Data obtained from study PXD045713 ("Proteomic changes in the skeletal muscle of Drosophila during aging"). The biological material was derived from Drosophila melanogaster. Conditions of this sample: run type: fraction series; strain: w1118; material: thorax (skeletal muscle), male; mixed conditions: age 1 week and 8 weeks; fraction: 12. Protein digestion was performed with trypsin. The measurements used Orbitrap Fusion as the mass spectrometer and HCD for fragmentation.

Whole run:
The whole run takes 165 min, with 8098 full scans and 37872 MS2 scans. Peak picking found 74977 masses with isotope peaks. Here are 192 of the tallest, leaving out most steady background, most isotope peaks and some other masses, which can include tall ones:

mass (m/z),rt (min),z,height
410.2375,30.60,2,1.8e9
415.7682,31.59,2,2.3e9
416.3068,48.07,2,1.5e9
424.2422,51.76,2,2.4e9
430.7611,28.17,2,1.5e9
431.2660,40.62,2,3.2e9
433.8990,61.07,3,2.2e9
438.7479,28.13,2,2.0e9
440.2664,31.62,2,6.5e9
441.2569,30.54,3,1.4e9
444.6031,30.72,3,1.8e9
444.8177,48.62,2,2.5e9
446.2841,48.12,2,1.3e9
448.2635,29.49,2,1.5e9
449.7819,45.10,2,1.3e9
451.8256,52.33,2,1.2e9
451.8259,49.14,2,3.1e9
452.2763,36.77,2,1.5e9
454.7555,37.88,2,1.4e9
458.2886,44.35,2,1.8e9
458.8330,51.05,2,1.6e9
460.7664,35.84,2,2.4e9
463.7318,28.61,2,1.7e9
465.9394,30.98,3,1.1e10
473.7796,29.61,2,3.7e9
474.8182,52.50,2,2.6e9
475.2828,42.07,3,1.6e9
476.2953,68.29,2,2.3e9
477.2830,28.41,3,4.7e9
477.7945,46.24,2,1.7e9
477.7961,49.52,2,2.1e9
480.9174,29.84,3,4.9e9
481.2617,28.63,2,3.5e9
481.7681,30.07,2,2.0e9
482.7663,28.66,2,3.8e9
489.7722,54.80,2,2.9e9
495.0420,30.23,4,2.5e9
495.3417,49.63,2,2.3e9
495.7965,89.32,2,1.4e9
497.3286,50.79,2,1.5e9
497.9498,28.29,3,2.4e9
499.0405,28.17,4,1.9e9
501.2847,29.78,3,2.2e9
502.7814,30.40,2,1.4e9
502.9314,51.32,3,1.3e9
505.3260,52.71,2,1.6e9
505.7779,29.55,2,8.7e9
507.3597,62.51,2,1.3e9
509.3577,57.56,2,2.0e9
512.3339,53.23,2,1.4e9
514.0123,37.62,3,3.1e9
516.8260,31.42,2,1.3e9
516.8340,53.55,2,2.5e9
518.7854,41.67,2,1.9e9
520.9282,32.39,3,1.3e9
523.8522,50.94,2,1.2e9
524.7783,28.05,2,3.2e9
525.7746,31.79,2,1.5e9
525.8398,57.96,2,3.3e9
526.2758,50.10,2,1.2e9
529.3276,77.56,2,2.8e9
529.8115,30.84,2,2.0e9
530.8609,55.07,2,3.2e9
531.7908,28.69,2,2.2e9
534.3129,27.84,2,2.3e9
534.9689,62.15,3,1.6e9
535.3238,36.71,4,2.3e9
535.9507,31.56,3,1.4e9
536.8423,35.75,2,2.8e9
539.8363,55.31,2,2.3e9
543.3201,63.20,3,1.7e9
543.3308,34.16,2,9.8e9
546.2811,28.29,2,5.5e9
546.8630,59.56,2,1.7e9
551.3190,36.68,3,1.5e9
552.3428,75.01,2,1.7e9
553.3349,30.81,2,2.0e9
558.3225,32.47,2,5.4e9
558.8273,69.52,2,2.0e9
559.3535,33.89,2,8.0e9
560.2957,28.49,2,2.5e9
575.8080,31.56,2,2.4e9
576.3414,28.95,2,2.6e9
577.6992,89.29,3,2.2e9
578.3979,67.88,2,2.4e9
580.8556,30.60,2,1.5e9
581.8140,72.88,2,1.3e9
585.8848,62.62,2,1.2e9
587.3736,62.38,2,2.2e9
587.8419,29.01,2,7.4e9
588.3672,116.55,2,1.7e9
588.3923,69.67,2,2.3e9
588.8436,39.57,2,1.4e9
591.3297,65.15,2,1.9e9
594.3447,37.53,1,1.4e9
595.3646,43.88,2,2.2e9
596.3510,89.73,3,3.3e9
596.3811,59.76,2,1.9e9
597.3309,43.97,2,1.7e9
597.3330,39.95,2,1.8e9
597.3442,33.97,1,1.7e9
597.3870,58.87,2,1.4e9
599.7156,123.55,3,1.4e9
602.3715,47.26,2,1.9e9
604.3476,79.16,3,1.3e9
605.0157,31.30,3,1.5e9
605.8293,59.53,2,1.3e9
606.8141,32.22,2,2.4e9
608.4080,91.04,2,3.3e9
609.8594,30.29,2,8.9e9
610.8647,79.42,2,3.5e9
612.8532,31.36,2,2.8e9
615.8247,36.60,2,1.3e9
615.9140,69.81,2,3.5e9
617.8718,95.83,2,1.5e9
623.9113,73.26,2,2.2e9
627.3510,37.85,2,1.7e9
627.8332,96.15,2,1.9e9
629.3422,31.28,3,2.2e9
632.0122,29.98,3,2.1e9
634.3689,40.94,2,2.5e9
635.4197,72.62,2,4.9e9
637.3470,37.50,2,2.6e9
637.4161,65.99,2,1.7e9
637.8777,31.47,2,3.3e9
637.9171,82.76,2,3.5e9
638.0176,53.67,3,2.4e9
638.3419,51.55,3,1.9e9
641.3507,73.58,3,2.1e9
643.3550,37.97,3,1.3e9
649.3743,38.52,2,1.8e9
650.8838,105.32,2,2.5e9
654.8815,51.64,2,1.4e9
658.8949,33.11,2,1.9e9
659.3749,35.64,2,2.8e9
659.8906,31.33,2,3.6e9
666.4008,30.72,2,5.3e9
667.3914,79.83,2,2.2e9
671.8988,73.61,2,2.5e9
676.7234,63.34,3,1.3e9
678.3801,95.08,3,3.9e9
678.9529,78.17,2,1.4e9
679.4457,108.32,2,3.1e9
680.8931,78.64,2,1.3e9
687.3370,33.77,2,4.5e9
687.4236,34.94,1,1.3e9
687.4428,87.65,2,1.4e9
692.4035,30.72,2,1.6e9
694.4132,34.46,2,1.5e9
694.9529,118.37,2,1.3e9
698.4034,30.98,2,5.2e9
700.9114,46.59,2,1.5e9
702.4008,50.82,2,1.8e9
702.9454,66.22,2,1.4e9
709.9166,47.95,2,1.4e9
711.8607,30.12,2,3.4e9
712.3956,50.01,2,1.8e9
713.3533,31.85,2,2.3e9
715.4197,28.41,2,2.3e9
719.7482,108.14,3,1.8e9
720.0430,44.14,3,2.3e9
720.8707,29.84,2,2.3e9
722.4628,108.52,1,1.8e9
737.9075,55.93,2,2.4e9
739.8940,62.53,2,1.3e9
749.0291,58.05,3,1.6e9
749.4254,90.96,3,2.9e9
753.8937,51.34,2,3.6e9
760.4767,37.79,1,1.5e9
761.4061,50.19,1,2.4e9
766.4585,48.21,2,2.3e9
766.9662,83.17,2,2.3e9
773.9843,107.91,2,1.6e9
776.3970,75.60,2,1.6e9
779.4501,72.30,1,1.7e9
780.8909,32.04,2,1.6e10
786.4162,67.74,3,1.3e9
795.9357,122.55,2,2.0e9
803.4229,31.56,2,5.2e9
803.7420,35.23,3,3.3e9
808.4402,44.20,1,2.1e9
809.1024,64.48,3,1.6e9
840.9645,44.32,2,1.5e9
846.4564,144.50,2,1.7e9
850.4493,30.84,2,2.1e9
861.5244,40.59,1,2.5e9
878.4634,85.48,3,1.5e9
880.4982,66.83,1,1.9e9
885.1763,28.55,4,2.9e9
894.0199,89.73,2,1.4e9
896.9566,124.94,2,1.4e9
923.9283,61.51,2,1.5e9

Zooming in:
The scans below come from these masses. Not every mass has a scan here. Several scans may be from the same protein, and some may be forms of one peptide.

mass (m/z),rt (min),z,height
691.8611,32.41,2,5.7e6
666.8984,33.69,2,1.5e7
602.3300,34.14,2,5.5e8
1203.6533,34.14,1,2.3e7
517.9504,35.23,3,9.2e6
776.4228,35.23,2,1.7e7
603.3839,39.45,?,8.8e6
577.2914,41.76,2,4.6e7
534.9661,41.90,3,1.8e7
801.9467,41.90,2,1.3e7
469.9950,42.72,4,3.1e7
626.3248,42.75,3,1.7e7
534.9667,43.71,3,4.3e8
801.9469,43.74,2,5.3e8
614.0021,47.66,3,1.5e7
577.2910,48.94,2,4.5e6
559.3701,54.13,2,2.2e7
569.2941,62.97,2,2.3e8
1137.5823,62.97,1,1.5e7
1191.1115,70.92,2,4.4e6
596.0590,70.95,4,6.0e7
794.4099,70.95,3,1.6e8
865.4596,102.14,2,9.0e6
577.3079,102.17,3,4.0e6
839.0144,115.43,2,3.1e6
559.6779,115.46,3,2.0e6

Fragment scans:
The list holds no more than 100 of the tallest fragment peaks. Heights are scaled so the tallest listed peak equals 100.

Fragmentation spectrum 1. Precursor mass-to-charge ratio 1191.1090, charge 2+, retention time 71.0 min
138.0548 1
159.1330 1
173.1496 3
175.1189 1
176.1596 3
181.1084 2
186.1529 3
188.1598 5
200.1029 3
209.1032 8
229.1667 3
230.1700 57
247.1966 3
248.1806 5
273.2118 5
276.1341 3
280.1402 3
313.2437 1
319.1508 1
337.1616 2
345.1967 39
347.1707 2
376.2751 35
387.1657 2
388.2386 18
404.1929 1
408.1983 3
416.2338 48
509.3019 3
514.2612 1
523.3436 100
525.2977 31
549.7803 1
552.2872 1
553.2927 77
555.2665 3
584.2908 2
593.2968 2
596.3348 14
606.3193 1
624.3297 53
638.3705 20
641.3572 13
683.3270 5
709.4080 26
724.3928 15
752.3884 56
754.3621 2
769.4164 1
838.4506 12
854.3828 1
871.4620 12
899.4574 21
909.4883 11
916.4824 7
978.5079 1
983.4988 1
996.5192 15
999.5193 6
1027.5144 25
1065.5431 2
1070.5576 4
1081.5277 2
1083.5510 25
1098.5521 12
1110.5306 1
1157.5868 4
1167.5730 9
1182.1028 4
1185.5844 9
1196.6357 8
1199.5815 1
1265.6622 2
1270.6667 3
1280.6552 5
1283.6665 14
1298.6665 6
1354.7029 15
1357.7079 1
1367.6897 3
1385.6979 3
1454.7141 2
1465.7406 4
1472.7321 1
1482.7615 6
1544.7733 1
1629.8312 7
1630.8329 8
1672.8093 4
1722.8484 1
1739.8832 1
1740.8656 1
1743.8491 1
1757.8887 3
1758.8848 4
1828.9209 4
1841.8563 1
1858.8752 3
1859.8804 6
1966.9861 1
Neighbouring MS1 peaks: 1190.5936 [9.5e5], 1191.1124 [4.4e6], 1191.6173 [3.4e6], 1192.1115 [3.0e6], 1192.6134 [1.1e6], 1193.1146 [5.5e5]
Candidate peptides:
#1 [+229.1629]-DAHAQFQASLSSAEADFK[+229.1629] | 99%
Source protein: Spectrin alpha chain (alpha-Spec, P13395)
Annotation: internal-AH-CO 181.1084, internal-AQ 200.1029, internal-AH 209.1032, cleaved tag 230.1700, internal-QF 276.1341, internal-AHA 280.1402, internal-HAQ 337.1616, b1 345.1967, internal-AQF 347.1707, y1 376.2751, a2 388.2386, internal-QFQ 404.1929, internal-AHAQ 408.1983, b2 416.2338, y2 523.3436, a3 525.2977, b3 553.2927, b9-H2O^2 584.2908, b9^2 593.2968, a4 596.3348, b4-H2O 606.3193, b4 624.3297, y3 638.3705, y4 709.4080, a5 724.3928, b5 752.3884, y5 838.4506, a6 871.4620, b6 899.4574, y6 909.4883, y7-H2O 978.5079, y16^2 983.4988, y7 996.5192, a7 999.5193, b7 1027.5144, y8-H2O 1065.5431, a8 1070.5576, b8-NH3 1081.5277, y8 1083.5510, b8 1098.5521, a9 1157.5868, b9-H2O 1167.5730, p-H2O^2 1182.1028, b9 1185.5844, y9 1196.6357, y10-H2O 1265.6622, a10 1270.6667, b10-H2O 1280.6552, y10 1283.6665, b10 1298.6665, y11 1354.7029, a11 1357.7079, b11-H2O 1367.6897, b11 1385.6979, b12-H2O 1454.7141, y12-NH3 1465.7406, b12 1472.7321, y12 1482.7615, y13 1629.8312, y13+i 1630.8329, b14 1672.8093, y14-H2O 1739.8832, y14-NH3 1740.8656, b15 1743.8491, y14 1757.8887, y14+i 1758.8848, y15 1828.9209, b16-NH3 1841.8563, b16 1858.8752, b16+i 1859.8804

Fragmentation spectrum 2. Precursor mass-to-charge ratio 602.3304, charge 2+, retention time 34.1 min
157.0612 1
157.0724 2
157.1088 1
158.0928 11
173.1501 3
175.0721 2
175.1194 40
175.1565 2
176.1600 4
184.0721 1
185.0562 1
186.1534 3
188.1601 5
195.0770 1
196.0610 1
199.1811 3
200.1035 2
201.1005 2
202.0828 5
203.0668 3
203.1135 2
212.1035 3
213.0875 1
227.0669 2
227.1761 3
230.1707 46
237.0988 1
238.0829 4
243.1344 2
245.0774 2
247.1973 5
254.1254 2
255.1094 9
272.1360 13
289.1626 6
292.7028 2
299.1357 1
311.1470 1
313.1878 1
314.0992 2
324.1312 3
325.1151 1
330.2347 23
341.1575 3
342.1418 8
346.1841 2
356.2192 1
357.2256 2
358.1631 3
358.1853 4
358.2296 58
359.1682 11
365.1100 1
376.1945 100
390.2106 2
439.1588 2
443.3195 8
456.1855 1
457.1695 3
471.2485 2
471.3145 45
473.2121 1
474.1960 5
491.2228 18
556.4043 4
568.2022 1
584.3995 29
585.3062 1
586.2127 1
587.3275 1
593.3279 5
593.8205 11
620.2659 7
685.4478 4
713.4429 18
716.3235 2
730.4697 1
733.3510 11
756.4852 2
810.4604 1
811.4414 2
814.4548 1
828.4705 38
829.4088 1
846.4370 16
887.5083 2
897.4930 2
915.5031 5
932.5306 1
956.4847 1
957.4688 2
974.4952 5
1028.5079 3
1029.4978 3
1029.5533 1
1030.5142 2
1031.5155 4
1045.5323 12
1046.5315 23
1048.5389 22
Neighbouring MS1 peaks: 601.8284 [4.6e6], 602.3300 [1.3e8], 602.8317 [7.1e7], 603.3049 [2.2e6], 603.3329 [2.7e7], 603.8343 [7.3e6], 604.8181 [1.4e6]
Candidate peptides:
#1 [+229.1629]-QLLEDSNR | 99%
Source protein: Spectrin alpha chain (alpha-Spec, P13395)
Annotation: y1-H2O 157.1088, y1-NH3 158.0928, internal-DS-CO 175.0721, y1 175.1194, internal-SN-H2O 184.0721, internal-DS-H2O 185.0562, internal-LL-CO 199.1811, internal-SN 202.0828, internal-DS 203.0668, internal-ED-H2O 227.0669, internal-LL 227.1761, cleaved tag 230.1707, internal-LE 243.1344, internal-ED 245.0774, y2-NH3 272.1360, y2 289.1626, a1 330.2347, internal-LLE 356.2192, internal-LED 358.1631, y3-H2O 358.1853, b1 358.2296, y3-NH3 359.1682, y3 376.1945, a2 443.3195, internal-LLED 471.2485, b2 471.3145, y4-H2O 473.2121, y4-NH3 474.1960, y4 491.2228, a3 556.4043, b3 584.3995, p-H2O^2 593.3279, p-NH3^2 593.8205, y5 620.2659, a4 685.4478, b4 713.4429, y6-NH3 716.3235, y6 733.3510, b5-H2O 810.4604, b5-NH3 811.4414, b5 828.4705, y7-NH3 829.4088, y7 846.4370, a6 887.5083, b6-H2O 897.4930, b6 915.5031, b7 1029.5533

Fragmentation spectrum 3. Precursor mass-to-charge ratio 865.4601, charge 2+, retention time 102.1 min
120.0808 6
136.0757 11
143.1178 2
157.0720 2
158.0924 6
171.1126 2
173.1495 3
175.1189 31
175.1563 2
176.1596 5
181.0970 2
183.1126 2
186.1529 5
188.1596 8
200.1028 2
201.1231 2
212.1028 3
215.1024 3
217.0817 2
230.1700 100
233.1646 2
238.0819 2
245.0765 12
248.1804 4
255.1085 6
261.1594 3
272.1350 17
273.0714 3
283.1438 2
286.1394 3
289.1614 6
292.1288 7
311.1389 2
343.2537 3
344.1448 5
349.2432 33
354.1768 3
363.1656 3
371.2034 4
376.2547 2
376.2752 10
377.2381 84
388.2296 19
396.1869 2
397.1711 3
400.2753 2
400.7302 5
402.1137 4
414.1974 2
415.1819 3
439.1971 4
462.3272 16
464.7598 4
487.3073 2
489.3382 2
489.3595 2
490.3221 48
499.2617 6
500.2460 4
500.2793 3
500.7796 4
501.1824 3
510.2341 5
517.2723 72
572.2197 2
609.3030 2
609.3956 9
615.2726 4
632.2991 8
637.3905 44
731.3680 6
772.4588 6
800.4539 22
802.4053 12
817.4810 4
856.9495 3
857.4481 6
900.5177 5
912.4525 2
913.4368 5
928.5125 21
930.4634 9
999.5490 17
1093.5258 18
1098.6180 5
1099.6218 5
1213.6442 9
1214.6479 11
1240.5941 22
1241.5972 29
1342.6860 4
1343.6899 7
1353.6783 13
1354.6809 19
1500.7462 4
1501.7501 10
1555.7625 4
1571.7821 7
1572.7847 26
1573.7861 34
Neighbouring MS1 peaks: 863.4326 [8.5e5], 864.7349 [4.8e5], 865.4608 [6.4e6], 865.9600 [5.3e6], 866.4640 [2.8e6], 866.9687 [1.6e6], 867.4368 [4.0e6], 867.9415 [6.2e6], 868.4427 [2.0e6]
Candidate peptides:
#1 [+229.1629]-FIFYQAVDEVNR | 99%
Source protein: LD13361p (Snx27, Q9W486)
Annotation: immonium F 120.0808, immonium Y 136.0757, internal-AV-CO 143.1178, y1-NH3 158.0924, internal-AV 171.1126, y1 175.1189, internal-QA 200.1028, internal-VD 215.1024, internal-DE-CO 217.0817, cleaved tag 230.1700, internal-IF-CO 233.1646, internal-DE 245.0765, internal-IF 261.1594, y2-NH3 272.1350, internal-FY-CO 283.1438, internal-AVD 286.1394, y2 289.1614, internal-YQ 292.1288, internal-FY 311.1389, internal-VDE 344.1448, a1 349.2432, internal-YQA 363.1656, y3-NH3 371.2034, b1 377.2381, y3 388.2296, internal-QAVD 414.1974, internal-AVDE 415.1819, internal-FYQ 439.1971, a2 462.3272, b2 490.3221, y4-H2O 499.2617, y4-NH3 500.2460, internal-FYQA 510.2341, y4 517.2723, a3 609.3956, y5-NH3 615.2726, y5 632.2991, b3 637.3905, y6 731.3680, a4 772.4588, b4 800.4539, y7 802.4053, p-NH3^2 856.9495, p-NH3^2+i 857.4481, a5 900.5177, y8-H2O 912.4525, y8-NH3 913.4368, b5 928.5125, y8 930.4634, b6 999.5490, y9 1093.5258, b7 1098.6180, b7+i 1099.6218, b8 1213.6442, b8+i 1214.6479, y10 1240.5941, y10+i 1241.5972, b9 1342.6860, y11 1353.6783, y11+i 1354.6809

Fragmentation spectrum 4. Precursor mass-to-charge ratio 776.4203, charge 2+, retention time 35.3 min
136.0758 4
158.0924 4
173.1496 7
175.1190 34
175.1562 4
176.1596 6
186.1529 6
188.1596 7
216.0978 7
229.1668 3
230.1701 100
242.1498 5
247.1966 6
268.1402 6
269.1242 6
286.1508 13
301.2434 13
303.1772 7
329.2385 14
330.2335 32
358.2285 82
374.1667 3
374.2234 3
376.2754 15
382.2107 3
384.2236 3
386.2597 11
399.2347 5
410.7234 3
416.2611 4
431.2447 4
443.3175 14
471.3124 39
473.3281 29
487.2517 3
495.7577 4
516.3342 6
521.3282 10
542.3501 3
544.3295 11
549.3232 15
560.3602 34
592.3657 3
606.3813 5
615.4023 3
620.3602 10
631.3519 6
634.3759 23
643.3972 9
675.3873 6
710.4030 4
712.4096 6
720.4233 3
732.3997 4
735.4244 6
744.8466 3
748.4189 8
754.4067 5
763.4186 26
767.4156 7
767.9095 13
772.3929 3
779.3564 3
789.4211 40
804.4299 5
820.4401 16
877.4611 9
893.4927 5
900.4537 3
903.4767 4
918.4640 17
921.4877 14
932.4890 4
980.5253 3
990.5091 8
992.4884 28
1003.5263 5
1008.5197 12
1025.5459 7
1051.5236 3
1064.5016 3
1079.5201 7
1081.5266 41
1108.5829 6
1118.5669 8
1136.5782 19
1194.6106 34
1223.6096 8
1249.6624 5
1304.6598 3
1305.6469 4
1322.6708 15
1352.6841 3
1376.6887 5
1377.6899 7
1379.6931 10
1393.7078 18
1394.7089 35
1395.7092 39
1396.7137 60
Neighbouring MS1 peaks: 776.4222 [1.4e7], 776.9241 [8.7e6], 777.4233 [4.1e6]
Candidate peptides:
#1 [+229.1629]-VGYAQEDSPK[+229.1629] | 90%
Source protein: Brahma associated protein 55kD (Bap55, Q7K012)
Annotation: immonium Y 136.0758, cleaved tag 230.1701, a1 301.2434, b1 329.2385, y1 376.2754, b2 386.2597, y2 473.3281, a3 521.3282, y3-H2O 542.3501, b3 549.3232, y3 560.3602, a4 592.3657, b4 620.3602, y4 675.3873, a5 720.4233, b5 748.4189, p-H2O^2 767.4156, p-NH3^2 767.9095, y5 804.4299, b6 877.4611, y6 932.4890, b7 992.4884, y7 1003.5263, a8 1051.5236, b8 1079.5201, y9 1223.6096

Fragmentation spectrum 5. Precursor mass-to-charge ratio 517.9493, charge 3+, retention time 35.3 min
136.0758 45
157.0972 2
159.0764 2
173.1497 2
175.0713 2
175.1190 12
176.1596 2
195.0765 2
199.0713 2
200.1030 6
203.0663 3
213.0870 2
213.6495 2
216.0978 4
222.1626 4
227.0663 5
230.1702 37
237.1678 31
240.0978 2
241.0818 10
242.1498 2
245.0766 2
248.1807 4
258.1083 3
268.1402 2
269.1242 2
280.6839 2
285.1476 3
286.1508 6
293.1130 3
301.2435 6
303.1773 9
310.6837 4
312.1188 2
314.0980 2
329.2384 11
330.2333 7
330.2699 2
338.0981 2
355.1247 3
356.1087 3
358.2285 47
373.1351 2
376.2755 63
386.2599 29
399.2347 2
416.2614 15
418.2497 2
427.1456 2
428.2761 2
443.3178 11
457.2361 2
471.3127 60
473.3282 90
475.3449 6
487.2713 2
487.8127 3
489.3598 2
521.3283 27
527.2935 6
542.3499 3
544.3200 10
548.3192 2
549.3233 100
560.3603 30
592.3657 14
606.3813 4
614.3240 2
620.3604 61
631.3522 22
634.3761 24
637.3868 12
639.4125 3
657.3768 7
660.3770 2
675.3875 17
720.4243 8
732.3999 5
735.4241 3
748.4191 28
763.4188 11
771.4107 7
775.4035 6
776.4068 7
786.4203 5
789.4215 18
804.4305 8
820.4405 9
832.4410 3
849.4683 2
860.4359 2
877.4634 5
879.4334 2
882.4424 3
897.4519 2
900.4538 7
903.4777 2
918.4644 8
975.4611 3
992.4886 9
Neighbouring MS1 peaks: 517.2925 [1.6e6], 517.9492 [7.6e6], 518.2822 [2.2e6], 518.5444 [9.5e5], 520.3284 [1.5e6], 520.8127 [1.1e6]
The same neutral mass as scan 4, at another charge and at about the same time. Recurring here: that scan's b5, b6, b7, y1, y2, y3, y4 and y5.
Candidate peptides:
#1 [+229.1629]-VGYAQEDSPK[+229.1629] | 90%
Source protein: Brahma associated protein 55kD (Bap55, Q7K012)
Annotation: immonium Y 136.0758, internal-DS-CO 175.0713, internal-AQ 200.1030, internal-DS 203.0663, internal-ED-H2O 227.0663, cleaved tag 230.1702, y2^2 237.1678, internal-QE-H2O 240.0978, internal-ED 245.0766, internal-QE 258.1083, y3^2 280.6839, a1 301.2435, b1 329.2384, internal-QED-H2O 355.1247, internal-QED 373.1351, y1 376.2755, b2 386.2599, y2 473.3282, a3 521.3283, y3-H2O 542.3499, b3 549.3233, y3 560.3603, a4 592.3657, b4 620.3604, y4-H2O 657.3768, y4 675.3875, a5 720.4243, b5 748.4191, y5-H2O 786.4203, y5 804.4305, a6 849.4683, b6-NH3 860.4359, b6 877.4634, b7-NH3 975.4611, b7 992.4886

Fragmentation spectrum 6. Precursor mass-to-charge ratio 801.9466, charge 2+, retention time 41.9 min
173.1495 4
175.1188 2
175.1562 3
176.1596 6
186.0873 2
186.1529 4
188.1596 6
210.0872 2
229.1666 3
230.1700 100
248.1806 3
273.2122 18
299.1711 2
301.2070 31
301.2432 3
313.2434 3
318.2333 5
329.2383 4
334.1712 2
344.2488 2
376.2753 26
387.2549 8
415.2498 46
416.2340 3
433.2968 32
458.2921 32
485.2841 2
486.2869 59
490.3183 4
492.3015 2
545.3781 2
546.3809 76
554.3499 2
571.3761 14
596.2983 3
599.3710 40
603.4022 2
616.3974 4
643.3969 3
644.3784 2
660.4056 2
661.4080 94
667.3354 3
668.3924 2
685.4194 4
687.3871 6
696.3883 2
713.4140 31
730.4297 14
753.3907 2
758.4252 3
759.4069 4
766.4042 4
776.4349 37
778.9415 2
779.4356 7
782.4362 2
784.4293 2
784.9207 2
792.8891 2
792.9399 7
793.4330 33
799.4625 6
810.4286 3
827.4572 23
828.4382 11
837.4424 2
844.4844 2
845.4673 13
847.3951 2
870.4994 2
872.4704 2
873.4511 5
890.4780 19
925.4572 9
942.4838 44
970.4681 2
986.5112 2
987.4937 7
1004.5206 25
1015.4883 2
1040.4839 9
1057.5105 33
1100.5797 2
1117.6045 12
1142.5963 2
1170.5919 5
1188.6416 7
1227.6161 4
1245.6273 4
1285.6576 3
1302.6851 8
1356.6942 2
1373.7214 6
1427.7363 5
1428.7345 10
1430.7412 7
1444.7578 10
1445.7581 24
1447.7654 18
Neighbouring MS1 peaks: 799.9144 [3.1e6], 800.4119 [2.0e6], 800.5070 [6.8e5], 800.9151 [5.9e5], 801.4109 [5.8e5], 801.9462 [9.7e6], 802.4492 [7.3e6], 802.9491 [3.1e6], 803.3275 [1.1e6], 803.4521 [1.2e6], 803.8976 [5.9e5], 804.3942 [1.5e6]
Candidate peptides:
#1 [+229.1629]-ANALNNDDLGK[+229.1629] | 99%
Source protein: Spectrin alpha chain (alpha-Spec, P13395)
Annotation: internal-NA 186.0873, cleaved tag 230.1700, a1 273.2122, internal-NAL 299.1711, b1 301.2070, y1 376.2753, a2 387.2549, b2 415.2498, y2 433.2968, a3 458.2921, b3 486.2869, y3 546.3809, a4 571.3761, b4 599.3710, y4-H2O 643.3969, y4-NH3 644.3784, y4 661.4080, a5 685.4194, b5-NH3 696.3883, b5 713.4140, y5-H2O 758.4252, y5-NH3 759.4069, y5 776.4349, p-H2O^2 792.9399, p-NH3^2 793.4330, a6 799.4625, b6-NH3 810.4286, b6 827.4572, y6-H2O 872.4704, y6-NH3 873.4511, y6 890.4780, b7-NH3 925.4572, b7 942.4838, y7-H2O 986.5112, y7-NH3 987.4937, y7 1004.5206, b8-NH3 1040.4839, b8 1057.5105, y8-NH3 1100.5797, y8 1117.6045, a9 1142.5963, b9 1170.5919, y9 1188.6416, b10 1227.6161, y10-NH3 1285.6576, y10 1302.6851

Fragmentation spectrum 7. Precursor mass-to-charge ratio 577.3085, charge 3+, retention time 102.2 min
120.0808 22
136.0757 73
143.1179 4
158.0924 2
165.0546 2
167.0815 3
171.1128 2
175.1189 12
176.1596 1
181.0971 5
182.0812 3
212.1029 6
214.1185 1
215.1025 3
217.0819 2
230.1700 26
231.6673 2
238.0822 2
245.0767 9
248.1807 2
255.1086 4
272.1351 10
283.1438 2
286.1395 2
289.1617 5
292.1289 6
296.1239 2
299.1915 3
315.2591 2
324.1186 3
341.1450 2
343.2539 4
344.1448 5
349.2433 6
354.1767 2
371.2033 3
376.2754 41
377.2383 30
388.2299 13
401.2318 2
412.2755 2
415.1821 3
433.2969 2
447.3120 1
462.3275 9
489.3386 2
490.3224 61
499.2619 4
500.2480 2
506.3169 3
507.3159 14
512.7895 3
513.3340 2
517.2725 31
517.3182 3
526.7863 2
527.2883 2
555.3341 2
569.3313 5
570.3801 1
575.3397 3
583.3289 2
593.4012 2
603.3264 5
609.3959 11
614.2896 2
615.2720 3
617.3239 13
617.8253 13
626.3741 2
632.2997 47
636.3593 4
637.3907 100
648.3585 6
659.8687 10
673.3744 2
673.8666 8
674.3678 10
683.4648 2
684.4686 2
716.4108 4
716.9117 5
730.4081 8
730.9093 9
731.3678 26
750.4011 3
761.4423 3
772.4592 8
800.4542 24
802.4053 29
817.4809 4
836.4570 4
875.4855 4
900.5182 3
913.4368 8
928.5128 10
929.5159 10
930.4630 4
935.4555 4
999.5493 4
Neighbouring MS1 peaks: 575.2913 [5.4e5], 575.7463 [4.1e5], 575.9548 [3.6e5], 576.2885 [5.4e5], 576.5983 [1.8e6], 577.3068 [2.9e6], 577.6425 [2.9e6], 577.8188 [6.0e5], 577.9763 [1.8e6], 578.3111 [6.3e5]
The same neutral mass as scan 3, in a different charge state and at about the same time. Shared peaks include that scan's y1, y2, y3, y4, y5, y6, y7 and y8.
Candidate peptides:
#1 [+229.1629]-FIFYQAVDEVNR | 99%
Source protein: LD13361p (Snx27, Q9W486)
Annotation: immonium F 120.0808, immonium Y 136.0757, internal-AV-CO 143.1179, y1-NH3 158.0924, internal-AV 171.1128, y1 175.1189, internal-VN 214.1185, internal-VD 215.1025, internal-DE-CO 217.0819, cleaved tag 230.1700, internal-DE 245.0767, y2-NH3 272.1351, internal-AVD 286.1395, y2 289.1617, internal-YQ 292.1289, internal-VDE 344.1448, a1 349.2433, y3-NH3 371.2033, b1 377.2383, y3 388.2299, internal-AVDE 415.1821, a2 462.3275, b2 490.3224, y4-H2O 499.2619, y4-NH3 500.2480, y4 517.2725, a3 609.3959, y5-H2O 614.2896, y5-NH3 615.2720, y5 632.2997, b3 637.3907, y6 731.3678, a4 772.4592, b4 800.4542, y7 802.4053, a5 900.5182, y8-NH3 913.4368, b5 928.5128, b5+i 929.5159, y8 930.4630, b6 999.5493

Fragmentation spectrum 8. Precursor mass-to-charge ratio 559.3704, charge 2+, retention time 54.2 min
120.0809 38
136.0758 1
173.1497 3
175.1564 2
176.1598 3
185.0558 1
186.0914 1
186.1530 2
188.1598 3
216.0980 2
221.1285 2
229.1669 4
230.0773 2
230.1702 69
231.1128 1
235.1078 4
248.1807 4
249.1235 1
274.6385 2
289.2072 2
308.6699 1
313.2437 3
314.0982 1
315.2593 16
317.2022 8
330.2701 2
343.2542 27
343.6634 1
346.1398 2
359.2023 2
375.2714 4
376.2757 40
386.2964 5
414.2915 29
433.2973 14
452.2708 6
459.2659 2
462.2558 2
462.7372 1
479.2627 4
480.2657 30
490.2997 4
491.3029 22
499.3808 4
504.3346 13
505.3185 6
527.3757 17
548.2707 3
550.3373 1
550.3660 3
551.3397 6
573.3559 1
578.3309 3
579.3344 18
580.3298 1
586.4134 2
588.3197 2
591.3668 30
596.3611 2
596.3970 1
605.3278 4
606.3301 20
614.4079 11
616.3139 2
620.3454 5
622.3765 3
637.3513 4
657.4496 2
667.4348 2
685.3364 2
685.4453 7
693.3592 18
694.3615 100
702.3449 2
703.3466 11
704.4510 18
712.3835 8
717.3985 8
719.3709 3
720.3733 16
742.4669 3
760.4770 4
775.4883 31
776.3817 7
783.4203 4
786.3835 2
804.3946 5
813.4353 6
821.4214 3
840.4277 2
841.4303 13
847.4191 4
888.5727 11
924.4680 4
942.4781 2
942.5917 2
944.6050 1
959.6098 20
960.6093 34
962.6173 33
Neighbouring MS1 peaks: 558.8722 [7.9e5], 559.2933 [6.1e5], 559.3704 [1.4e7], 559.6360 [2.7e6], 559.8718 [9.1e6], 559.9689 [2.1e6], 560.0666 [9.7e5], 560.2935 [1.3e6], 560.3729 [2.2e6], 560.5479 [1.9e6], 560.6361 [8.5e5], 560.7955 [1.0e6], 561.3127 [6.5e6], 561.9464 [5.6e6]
Candidate peptides:
#1 [+229.1629]-LALSAGK[+229.1629] | 99%
Source protein: Relative of woc, isoform C (row, A0A0B4KER0)
Annotation: internal-SAG 216.0980, cleaved tag 230.1702, a1 315.2593, b1 343.2542, y1 376.2757, a2 386.2964, b2 414.2915, y2 433.2973, a3 499.3808, y3 504.3346, b3 527.3757, p-H2O^2 550.3660, y4-H2O 573.3559, a4 586.4134, y4 591.3668, b4-H2O 596.3970, b4 614.4079, a5 657.4496, b5-H2O 667.4348, b5 685.4453, y5 704.4510, b6 742.4669, y6 775.4883
Probably mixed in: [+229.1629]-M[+15.9949]NGLDAIPDEK[+229.1629] (3+), giving y2 505.3185, b3 548.2707, y3 620.3454, y4 717.3985, b5 776.3817, b6 847.4191

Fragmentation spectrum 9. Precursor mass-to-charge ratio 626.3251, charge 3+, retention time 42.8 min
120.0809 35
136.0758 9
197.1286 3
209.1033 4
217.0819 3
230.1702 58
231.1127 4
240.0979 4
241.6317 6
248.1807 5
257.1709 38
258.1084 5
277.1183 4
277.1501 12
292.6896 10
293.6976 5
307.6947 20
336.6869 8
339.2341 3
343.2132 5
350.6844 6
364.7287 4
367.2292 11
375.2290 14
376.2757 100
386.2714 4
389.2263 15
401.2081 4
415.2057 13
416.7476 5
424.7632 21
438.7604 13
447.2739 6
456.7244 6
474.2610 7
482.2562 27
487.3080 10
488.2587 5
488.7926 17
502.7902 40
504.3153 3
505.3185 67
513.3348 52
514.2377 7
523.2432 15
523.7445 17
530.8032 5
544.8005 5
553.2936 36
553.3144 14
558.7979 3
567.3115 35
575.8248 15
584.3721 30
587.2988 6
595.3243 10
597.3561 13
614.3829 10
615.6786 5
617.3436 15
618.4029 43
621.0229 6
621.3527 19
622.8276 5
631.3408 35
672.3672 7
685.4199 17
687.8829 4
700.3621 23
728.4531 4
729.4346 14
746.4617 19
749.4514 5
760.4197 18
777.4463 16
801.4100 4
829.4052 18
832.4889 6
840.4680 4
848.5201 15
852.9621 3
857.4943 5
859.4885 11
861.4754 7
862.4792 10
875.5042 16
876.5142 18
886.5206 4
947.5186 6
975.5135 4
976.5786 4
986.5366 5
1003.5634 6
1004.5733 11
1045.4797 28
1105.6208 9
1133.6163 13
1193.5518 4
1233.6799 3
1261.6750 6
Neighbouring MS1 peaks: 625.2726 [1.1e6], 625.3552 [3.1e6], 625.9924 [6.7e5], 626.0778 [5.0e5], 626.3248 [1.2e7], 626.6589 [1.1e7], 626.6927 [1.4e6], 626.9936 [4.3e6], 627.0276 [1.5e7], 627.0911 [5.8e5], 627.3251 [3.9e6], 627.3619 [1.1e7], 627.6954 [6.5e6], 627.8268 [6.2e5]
Candidate peptides:
#1 [+229.1629]-HDAFETDFTAHK[+229.1629] | 99%
Source protein: Spectrin alpha chain (alpha-Spec, P13395)
Annotation: immonium F 120.0809, cleaved tag 230.1702, b2^2 241.6317, y2^2 257.1709, b3^2 277.1501, y3^2 292.6896, a1 339.2341, y4^2 343.2132, b4^2 350.6844, b1 367.2292, y1 376.2757, b5^2 415.2057, y5^2 416.7476, b6-H2O^2 456.7244, y6^2 474.2610, b2 482.2562, y2 513.3348, b7-H2O^2 514.2377, b7^2 523.2432, b7^2+i 523.7445, b3 553.2936, y3 584.3721, a4 672.3672, y4 685.4199, b4 700.3621, a5 801.4100, b5 829.4052, y5 832.4889, y6 947.5186, b7 1045.4797
Probably mixed in: [+229.1629]-RVEYVQEQIEK[+229.1629] (3+), giving y2 505.3185, b3 614.3829, y3 618.4029, y4 746.4617, b4 777.4463, y5 875.5042, b5 876.5142, y6 1003.5634, b6 1004.5733, b7 1133.6163, b8 1261.6750

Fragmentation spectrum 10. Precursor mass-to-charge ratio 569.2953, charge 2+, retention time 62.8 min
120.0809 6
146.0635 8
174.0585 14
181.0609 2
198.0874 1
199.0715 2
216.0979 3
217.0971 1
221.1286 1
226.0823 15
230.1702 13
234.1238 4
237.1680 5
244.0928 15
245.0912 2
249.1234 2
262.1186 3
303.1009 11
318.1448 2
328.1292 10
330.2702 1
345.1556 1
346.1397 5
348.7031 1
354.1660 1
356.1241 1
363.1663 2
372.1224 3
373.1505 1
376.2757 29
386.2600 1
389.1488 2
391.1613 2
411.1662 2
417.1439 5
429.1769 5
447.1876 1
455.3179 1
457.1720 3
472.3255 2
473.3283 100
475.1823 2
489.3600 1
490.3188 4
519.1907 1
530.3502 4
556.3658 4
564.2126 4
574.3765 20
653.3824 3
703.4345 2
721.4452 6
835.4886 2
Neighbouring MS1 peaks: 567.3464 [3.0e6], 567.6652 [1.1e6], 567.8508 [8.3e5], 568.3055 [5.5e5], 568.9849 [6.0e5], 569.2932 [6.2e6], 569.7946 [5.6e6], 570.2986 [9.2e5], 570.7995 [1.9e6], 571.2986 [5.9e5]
Candidate peptides:
#1 [+42.0106]-MENFTPK[+229.1629] | 99%
Source protein: Spectrin alpha chain (alpha-Spec, P13395)
Annotation: immonium F 120.0809, a1 146.0635, b1 174.0585, internal-EN-CO 216.0979, internal-FT-CO 221.1286, internal-EN-H2O 226.0823, cleaved tag 230.1702, internal-NF-CO 234.1238, internal-EN 244.0928, internal-FT 249.1234, internal-NF 262.1186, b2 303.1009, internal-NFT-H2O 345.1556, internal-NFT 363.1663, internal-ENF-H2O 373.1505, y1 376.2757, a3 389.1488, internal-ENF 391.1613, b3 417.1439, y2-H2O 455.3179, y2 473.3283, y3-H2O 556.3658, b4 564.2126, y3 574.3765, y4-H2O 703.4345, y4 721.4452, y5 835.4886

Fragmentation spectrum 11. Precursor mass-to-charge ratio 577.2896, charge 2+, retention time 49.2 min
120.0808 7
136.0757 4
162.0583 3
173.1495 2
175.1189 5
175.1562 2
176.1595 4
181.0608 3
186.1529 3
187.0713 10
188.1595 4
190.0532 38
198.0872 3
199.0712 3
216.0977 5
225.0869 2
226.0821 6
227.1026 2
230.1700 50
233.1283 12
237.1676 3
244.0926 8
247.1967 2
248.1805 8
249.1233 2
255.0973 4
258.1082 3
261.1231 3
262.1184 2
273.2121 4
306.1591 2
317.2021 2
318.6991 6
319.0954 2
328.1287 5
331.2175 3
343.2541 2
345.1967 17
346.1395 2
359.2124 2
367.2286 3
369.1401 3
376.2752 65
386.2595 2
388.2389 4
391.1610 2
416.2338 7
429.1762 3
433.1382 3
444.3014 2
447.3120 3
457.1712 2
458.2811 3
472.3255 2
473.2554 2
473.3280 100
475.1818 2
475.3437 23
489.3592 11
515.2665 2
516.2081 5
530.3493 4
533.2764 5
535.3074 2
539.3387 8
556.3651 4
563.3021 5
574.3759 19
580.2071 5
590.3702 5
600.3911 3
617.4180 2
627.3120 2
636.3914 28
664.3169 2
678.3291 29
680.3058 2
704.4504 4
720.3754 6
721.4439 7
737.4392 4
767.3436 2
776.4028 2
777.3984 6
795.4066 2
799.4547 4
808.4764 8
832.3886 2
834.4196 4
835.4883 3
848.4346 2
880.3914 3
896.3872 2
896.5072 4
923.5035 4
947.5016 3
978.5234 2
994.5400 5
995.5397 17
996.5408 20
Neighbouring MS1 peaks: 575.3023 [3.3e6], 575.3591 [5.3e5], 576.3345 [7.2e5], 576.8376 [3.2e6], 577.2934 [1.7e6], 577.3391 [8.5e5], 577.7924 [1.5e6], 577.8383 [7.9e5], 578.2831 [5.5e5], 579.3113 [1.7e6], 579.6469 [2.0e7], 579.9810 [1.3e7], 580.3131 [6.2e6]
Compared with scan 10, this peptide measures about 15.99 Da heavier. Recurring here: scan 10's y1, y2, y3, y4 and y5. Moved by the same mass: scan 10's b1 to 190.0532, b2 to 319.0954, b3 to 433.1382, b4 to 580.2071.
Candidate peptides:
#1 [+42.0106]-M[+15.9949]ENFTPK[+229.1629] | 99%
Source protein: Spectrin alpha chain (alpha-Spec, P13395)
Annotation: immonium F 120.0808, a1 162.0583, b1 190.0532, cleaved tag 230.1700, b2-CH4SO 255.0973, b2 319.0954, b3-CH4SO 369.1401, y1 376.2752, internal-ENF 391.1610, b3 433.1382, y2 473.3280, b4-CH4SO 516.2081, y3-H2O 556.3651, y3 574.3759, b4 580.2071, y4 721.4439, y5 835.4883, y6-NH3 947.5016

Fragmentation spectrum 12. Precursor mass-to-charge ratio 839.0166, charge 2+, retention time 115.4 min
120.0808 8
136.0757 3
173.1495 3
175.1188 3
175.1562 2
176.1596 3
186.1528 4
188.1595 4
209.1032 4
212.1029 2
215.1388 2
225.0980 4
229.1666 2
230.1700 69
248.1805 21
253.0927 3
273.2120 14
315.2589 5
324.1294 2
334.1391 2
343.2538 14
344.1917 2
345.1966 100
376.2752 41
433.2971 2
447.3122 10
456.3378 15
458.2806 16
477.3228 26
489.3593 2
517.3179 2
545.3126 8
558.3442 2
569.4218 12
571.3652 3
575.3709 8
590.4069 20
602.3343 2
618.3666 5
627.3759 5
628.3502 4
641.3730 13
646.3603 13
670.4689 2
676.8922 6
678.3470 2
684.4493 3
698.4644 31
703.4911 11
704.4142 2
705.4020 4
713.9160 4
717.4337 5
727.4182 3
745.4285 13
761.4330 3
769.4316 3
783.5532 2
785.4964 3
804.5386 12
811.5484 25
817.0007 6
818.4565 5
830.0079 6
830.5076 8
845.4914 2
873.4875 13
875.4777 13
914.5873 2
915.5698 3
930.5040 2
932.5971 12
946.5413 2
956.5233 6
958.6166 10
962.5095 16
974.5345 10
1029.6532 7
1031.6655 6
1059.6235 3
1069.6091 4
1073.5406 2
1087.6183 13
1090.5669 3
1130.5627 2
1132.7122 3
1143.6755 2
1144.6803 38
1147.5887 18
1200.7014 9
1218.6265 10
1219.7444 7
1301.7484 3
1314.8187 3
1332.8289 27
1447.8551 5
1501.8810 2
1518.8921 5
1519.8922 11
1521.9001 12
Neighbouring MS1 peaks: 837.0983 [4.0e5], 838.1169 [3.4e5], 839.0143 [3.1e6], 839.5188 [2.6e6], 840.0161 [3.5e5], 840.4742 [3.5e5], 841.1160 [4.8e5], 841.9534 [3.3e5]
Candidate peptides:
#1 [+229.1629]-DLSTVQTLLTK[+229.1629] | 99%
Source protein: Spectrin alpha chain (alpha-Spec, P13395)
Annotation: internal-TL 215.1388, cleaved tag 230.1700, b1 345.1966, y1 376.2752, b2 458.2806, y2 477.3228, a3 517.3179, b3 545.3126, y8-NH3^2 558.3442, y3 590.4069, a4 618.3666, b4-H2O 628.3502, b4 646.3603, y4 703.4911, a5 717.4337, b5-H2O 727.4182, b5 745.4285, y5 804.5386, p-H2O^2 830.0079, p-H2O^2+i 830.5076, a6 845.4914, b6 873.4875, y6-H2O 914.5873, y6-NH3 915.5698, y6 932.5971, a7 946.5413, b7-H2O 956.5233, b7 974.5345, y7 1031.6655, a8 1059.6235, b8-H2O 1069.6091, b8 1087.6183, y8 1132.7122, b9 1200.7014, y9 1219.7444, b10 1301.7484, y10-H2O 1314.8187, y10 1332.8289

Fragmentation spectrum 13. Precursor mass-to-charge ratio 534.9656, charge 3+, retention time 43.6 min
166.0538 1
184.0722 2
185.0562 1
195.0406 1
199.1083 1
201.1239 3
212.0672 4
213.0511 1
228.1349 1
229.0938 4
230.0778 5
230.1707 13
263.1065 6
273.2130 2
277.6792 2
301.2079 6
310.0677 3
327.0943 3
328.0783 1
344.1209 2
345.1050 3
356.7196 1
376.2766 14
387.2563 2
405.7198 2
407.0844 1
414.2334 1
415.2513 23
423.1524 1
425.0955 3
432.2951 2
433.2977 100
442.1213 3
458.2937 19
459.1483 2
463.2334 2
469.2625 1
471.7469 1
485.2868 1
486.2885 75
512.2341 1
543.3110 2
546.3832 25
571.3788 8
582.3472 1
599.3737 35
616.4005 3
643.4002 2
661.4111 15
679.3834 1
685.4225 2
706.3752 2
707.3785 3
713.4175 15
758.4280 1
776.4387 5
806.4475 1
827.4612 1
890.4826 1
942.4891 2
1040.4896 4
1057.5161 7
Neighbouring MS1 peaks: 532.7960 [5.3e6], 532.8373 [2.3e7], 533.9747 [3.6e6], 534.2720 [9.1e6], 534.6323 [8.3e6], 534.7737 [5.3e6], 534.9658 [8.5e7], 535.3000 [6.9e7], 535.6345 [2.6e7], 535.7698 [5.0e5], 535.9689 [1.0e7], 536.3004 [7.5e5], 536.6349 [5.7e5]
Same neutral mass as scan 6, at another charge, but 2 min later. The peaks in common include that scan's b7, b8, y1, y2, y3, y4, y5 and y6.
Candidate peptides:
#1 [+229.1629]-ANALNNDDLGK[+229.1629] | 99%
Source protein: Spectrin alpha chain (alpha-Spec, P13395)
Annotation: internal-LN 228.1349, internal-NN 229.0938, internal-ND 230.0778, cleaved tag 230.1707, a1 273.2130, b1 301.2079, internal-NND 344.1209, internal-NDD 345.1050, y1 376.2766, a2 387.2563, b2 415.2513, y2 433.2977, a3 458.2937, internal-NNDD 459.1483, b3-NH3 469.2625, b3 486.2885, y3 546.3832, a4 571.3788, b4-NH3 582.3472, b4 599.3737, y4-H2O 643.4002, y4 661.4111, a5 685.4225, b5 713.4175, y5-H2O 758.4280, y5 776.4387, b6 827.4612, y6 890.4826, b7 942.4891, b8-NH3 1040.4896, b8 1057.5161

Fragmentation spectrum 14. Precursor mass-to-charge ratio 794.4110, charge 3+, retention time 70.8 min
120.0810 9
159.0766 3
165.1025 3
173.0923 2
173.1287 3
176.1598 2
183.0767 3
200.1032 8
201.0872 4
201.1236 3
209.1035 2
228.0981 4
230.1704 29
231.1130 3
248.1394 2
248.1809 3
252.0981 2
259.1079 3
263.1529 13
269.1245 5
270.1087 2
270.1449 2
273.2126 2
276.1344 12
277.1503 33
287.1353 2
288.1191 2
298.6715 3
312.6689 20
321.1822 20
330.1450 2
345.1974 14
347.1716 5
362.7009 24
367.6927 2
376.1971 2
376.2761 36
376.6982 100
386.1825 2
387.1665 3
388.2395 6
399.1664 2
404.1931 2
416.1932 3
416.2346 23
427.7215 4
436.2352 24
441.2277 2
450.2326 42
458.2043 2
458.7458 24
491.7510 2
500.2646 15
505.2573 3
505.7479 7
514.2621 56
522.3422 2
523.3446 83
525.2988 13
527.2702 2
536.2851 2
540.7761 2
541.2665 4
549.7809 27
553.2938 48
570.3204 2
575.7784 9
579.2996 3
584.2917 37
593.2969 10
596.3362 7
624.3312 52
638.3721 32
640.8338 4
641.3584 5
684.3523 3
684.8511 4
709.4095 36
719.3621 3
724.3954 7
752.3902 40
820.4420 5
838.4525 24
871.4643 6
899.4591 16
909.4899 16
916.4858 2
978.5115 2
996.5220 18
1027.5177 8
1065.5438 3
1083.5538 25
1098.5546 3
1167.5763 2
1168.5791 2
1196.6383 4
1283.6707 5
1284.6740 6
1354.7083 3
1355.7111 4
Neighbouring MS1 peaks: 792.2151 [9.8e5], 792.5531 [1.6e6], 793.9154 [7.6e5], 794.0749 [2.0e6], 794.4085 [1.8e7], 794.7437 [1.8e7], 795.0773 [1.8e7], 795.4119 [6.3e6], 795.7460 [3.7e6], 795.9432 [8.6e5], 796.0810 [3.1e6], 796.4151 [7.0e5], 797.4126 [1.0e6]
The same neutral mass as scan 1, at another charge and at about the same time. Recurring here: scan 1's y4, y5, y6, y7, y8, y9, y10 and y11.
Candidate peptides:
#1 [+229.1629]-DAHAQFQASLSSAEADFK[+229.1629] | 99%
Source protein: Spectrin alpha chain (alpha-Spec, P13395)
Annotation: immonium F 120.0810, internal-AS 159.0766, internal-AE-CO 173.0923, internal-SL-CO 173.1287, internal-AE-H2O 183.0767, internal-AQ 200.1032, internal-AE 201.0872, internal-SL 201.1236, internal-AH 209.1035, cleaved tag 230.1704, internal-QF-CO 248.1394, internal-QAS-H2O 269.1245, internal-SAE-H2O 270.1087, internal-QF 276.1344, b3^2 277.1503, internal-QAS 287.1353, internal-SAE 288.1191, b4^2 312.6689, b1 345.1974, internal-AQF 347.1716, b5-H2O^2 367.6927, y1 376.2761, b5^2 376.6982, a2 388.2395, internal-QFQ 404.1931, b2 416.2346, b6-H2O^2 441.2277, b6^2 450.2326, b7-H2O^2 505.2573, b7-NH3^2 505.7479, b7^2 514.2621, y2 523.3446, a3 525.2988, b8-H2O^2 540.7761, b8-NH3^2 541.2665, b8^2 549.7809, b3 553.2938, b9-H2O^2 584.2917, b9^2 593.2969, a4 596.3362, b4 624.3312, y3 638.3721, b10-H2O^2 640.8338, b11-H2O^2 684.3523, b11-H2O^2+i 684.8511, y4 709.4095, a5 724.3954, b5 752.3902, y5-H2O 820.4420, y5 838.4525, a6 871.4643, b6 899.4591, y6 909.4899, y7-H2O 978.5115, y7 996.5220, b7 1027.5177, y8-H2O 1065.5438, y8 1083.5538, b8 1098.5546, b9-H2O 1167.5763, b9-H2O+i 1168.5791, y9 1196.6383, y10 1283.6707, y10+i 1284.6740, y11 1354.7083, y11+i 1355.7111

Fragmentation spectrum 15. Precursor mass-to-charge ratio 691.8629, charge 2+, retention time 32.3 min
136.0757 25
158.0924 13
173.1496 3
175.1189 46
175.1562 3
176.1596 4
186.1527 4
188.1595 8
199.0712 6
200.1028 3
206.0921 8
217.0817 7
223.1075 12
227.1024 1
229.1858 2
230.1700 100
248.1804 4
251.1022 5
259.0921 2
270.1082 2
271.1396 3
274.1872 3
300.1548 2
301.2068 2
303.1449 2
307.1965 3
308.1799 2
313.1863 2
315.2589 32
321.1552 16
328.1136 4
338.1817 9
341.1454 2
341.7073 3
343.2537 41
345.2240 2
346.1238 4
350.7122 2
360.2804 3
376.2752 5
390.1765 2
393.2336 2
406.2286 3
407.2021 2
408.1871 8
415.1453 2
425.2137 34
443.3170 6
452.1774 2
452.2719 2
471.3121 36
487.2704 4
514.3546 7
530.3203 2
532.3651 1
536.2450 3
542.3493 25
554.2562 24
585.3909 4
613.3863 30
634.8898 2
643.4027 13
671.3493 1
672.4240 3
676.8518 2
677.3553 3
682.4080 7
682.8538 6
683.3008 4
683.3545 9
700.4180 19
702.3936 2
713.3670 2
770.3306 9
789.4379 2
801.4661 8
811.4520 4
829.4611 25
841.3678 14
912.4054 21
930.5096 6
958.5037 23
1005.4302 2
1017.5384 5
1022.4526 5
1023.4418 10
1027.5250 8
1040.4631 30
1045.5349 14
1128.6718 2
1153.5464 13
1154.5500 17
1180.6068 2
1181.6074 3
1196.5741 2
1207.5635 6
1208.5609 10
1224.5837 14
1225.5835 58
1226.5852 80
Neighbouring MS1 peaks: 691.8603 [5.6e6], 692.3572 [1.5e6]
Candidate peptides:
#1 [+229.1629]-LQAASEESYR | 90%
Source protein: Spectrin alpha chain (alpha-Spec, P13395)
Annotation: immonium Y 136.0757, y1-NH3 158.0924, y1 175.1189, internal-SE-H2O 199.0712, internal-QA 200.1028, internal-SE 217.0817, internal-SY-CO 223.1075, cleaved tag 230.1700, internal-SY 251.1022, internal-EE 259.0921, internal-QAA 271.1396, a1 315.2589, y2-NH3 321.1552, internal-SEE-H2O 328.1136, y2 338.1817, b1 343.2537, internal-SEE 346.1238, y3-H2O 407.2021, y3-NH3 408.1871, y3 425.2137, a2 443.3170, b2 471.3121, a3 514.3546, y4-H2O 536.2450, b3 542.3493, y4 554.2562, a4 585.3909, b4 613.3863, a5 672.4240, b5-H2O 682.4080, p-H2O^2 682.8538, y5 683.3008, b5 700.4180, y6 770.3306, a6 801.4661, b6-H2O 811.4520, b6 829.4611, y7 841.3678, y8 912.4054, a7 930.5096, b7 958.5037, a8 1017.5384, y9-H2O 1022.4526, y9-NH3 1023.4418, b8-H2O 1027.5250, y9 1040.4631, b8 1045.5349

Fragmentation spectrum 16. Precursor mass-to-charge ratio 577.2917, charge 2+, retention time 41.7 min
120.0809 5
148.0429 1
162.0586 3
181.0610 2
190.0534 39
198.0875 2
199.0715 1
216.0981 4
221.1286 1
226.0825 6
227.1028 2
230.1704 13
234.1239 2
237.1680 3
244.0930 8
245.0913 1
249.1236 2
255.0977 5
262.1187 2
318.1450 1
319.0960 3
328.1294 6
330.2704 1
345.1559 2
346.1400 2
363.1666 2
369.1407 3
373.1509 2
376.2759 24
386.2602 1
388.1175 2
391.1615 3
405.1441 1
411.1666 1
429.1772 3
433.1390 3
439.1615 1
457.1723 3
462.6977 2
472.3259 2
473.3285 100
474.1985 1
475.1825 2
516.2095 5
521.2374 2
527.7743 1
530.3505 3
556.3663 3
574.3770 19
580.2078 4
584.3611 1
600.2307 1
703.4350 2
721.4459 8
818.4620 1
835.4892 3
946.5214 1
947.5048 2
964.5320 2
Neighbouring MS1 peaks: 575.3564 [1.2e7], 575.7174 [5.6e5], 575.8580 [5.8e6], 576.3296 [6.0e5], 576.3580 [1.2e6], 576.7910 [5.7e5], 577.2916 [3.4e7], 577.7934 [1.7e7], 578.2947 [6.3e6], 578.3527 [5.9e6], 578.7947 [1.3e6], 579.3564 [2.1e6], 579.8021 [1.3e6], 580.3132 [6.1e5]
Same precursor as scan 11, but 7 min earlier. Recurring here: scan 11's b2, b3, b4, y1, y2, y3, y4 and y5.
Candidate peptides:
#1 [+42.0106]-M[+15.9949]ENFTPK[+229.1629] | 99%
Source protein: Spectrin alpha chain (alpha-Spec, P13395)
Annotation: immonium F 120.0809, a1 162.0586, b1 190.0534, internal-EN-CO 216.0981, internal-FT-CO 221.1286, internal-EN-H2O 226.0825, cleaved tag 230.1704, internal-NF-CO 234.1239, internal-EN 244.0930, internal-FT 249.1236, b2-CH4SO 255.0977, internal-NF 262.1187, b2 319.0960, internal-NFT-H2O 345.1559, internal-NFT 363.1666, b3-CH4SO 369.1407, internal-ENF-H2O 373.1509, y1 376.2759, internal-ENF 391.1615, a3 405.1441, b3 433.1390, y2 473.3285, b4-CH4SO 516.2095, y3-H2O 556.3663, y3 574.3770, b4 580.2078, y4-H2O 703.4350, y4 721.4459, y5-NH3 818.4620, y5 835.4892, y6-H2O 946.5214, y6-NH3 947.5048, y6 964.5320

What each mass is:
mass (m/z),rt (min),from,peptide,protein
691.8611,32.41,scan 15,[+229.1629]-LQAASEESYR,alpha-Spec
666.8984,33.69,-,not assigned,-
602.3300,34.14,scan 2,[+229.1629]-QLLEDSNR,alpha-Spec
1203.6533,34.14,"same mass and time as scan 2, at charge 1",[+229.1629]-QLLEDSNR,alpha-Spec
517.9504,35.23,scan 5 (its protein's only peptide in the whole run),[+229.1629]-VGYAQEDSPK[+229.1629],Bap55 (rests on one peptide)
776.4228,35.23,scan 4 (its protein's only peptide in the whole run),[+229.1629]-VGYAQEDSPK[+229.1629],Bap55 (rests on one peptide)
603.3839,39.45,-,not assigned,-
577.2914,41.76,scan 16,[+42.0106]-M[+15.9949]ENFTPK[+229.1629],alpha-Spec
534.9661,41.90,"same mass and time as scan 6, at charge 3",[+229.1629]-ANALNNDDLGK[+229.1629],alpha-Spec
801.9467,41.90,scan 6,[+229.1629]-ANALNNDDLGK[+229.1629],alpha-Spec
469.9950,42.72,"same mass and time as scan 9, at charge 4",[+229.1629]-HDAFETDFTAHK[+229.1629],alpha-Spec
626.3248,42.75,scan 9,[+229.1629]-HDAFETDFTAHK[+229.1629],alpha-Spec
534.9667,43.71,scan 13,[+229.1629]-ANALNNDDLGK[+229.1629],alpha-Spec
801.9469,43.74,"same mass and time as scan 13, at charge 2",[+229.1629]-ANALNNDDLGK[+229.1629],alpha-Spec
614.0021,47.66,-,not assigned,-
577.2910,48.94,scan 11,[+42.0106]-M[+15.9949]ENFTPK[+229.1629],alpha-Spec
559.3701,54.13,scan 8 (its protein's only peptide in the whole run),[+229.1629]-LALSAGK[+229.1629],row (rests on one peptide)
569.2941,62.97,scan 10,[+42.0106]-MENFTPK[+229.1629],alpha-Spec
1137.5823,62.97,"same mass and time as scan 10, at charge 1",[+42.0106]-MENFTPK[+229.1629],alpha-Spec
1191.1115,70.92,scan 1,[+229.1629]-DAHAQFQASLSSAEADFK[+229.1629],alpha-Spec
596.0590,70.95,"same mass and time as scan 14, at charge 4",[+229.1629]-DAHAQFQASLSSAEADFK[+229.1629],alpha-Spec
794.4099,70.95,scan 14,[+229.1629]-DAHAQFQASLSSAEADFK[+229.1629],alpha-Spec
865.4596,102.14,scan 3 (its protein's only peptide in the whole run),[+229.1629]-FIFYQAVDEVNR,Snx27 (rests on one peptide)
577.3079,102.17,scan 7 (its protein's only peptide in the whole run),[+229.1629]-FIFYQAVDEVNR,Snx27 (rests on one peptide)
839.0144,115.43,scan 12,[+229.1629]-DLSTVQTLLTK[+229.1629],alpha-Spec
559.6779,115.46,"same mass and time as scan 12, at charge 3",[+229.1629]-DLSTVQTLLTK[+229.1629],alpha-Spec

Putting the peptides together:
- Scans 1, 2, 6, 9, 10, 11, 12, 13, 14, 15 and 16: 7 peptides of Spectrin alpha chain (alpha-Spec, P13395). These scans cover residues 1-7, 67-76, 570-577, 1201-1211, 1860-1871, 1955-1965 and 2079-2096 of its 2415 residues.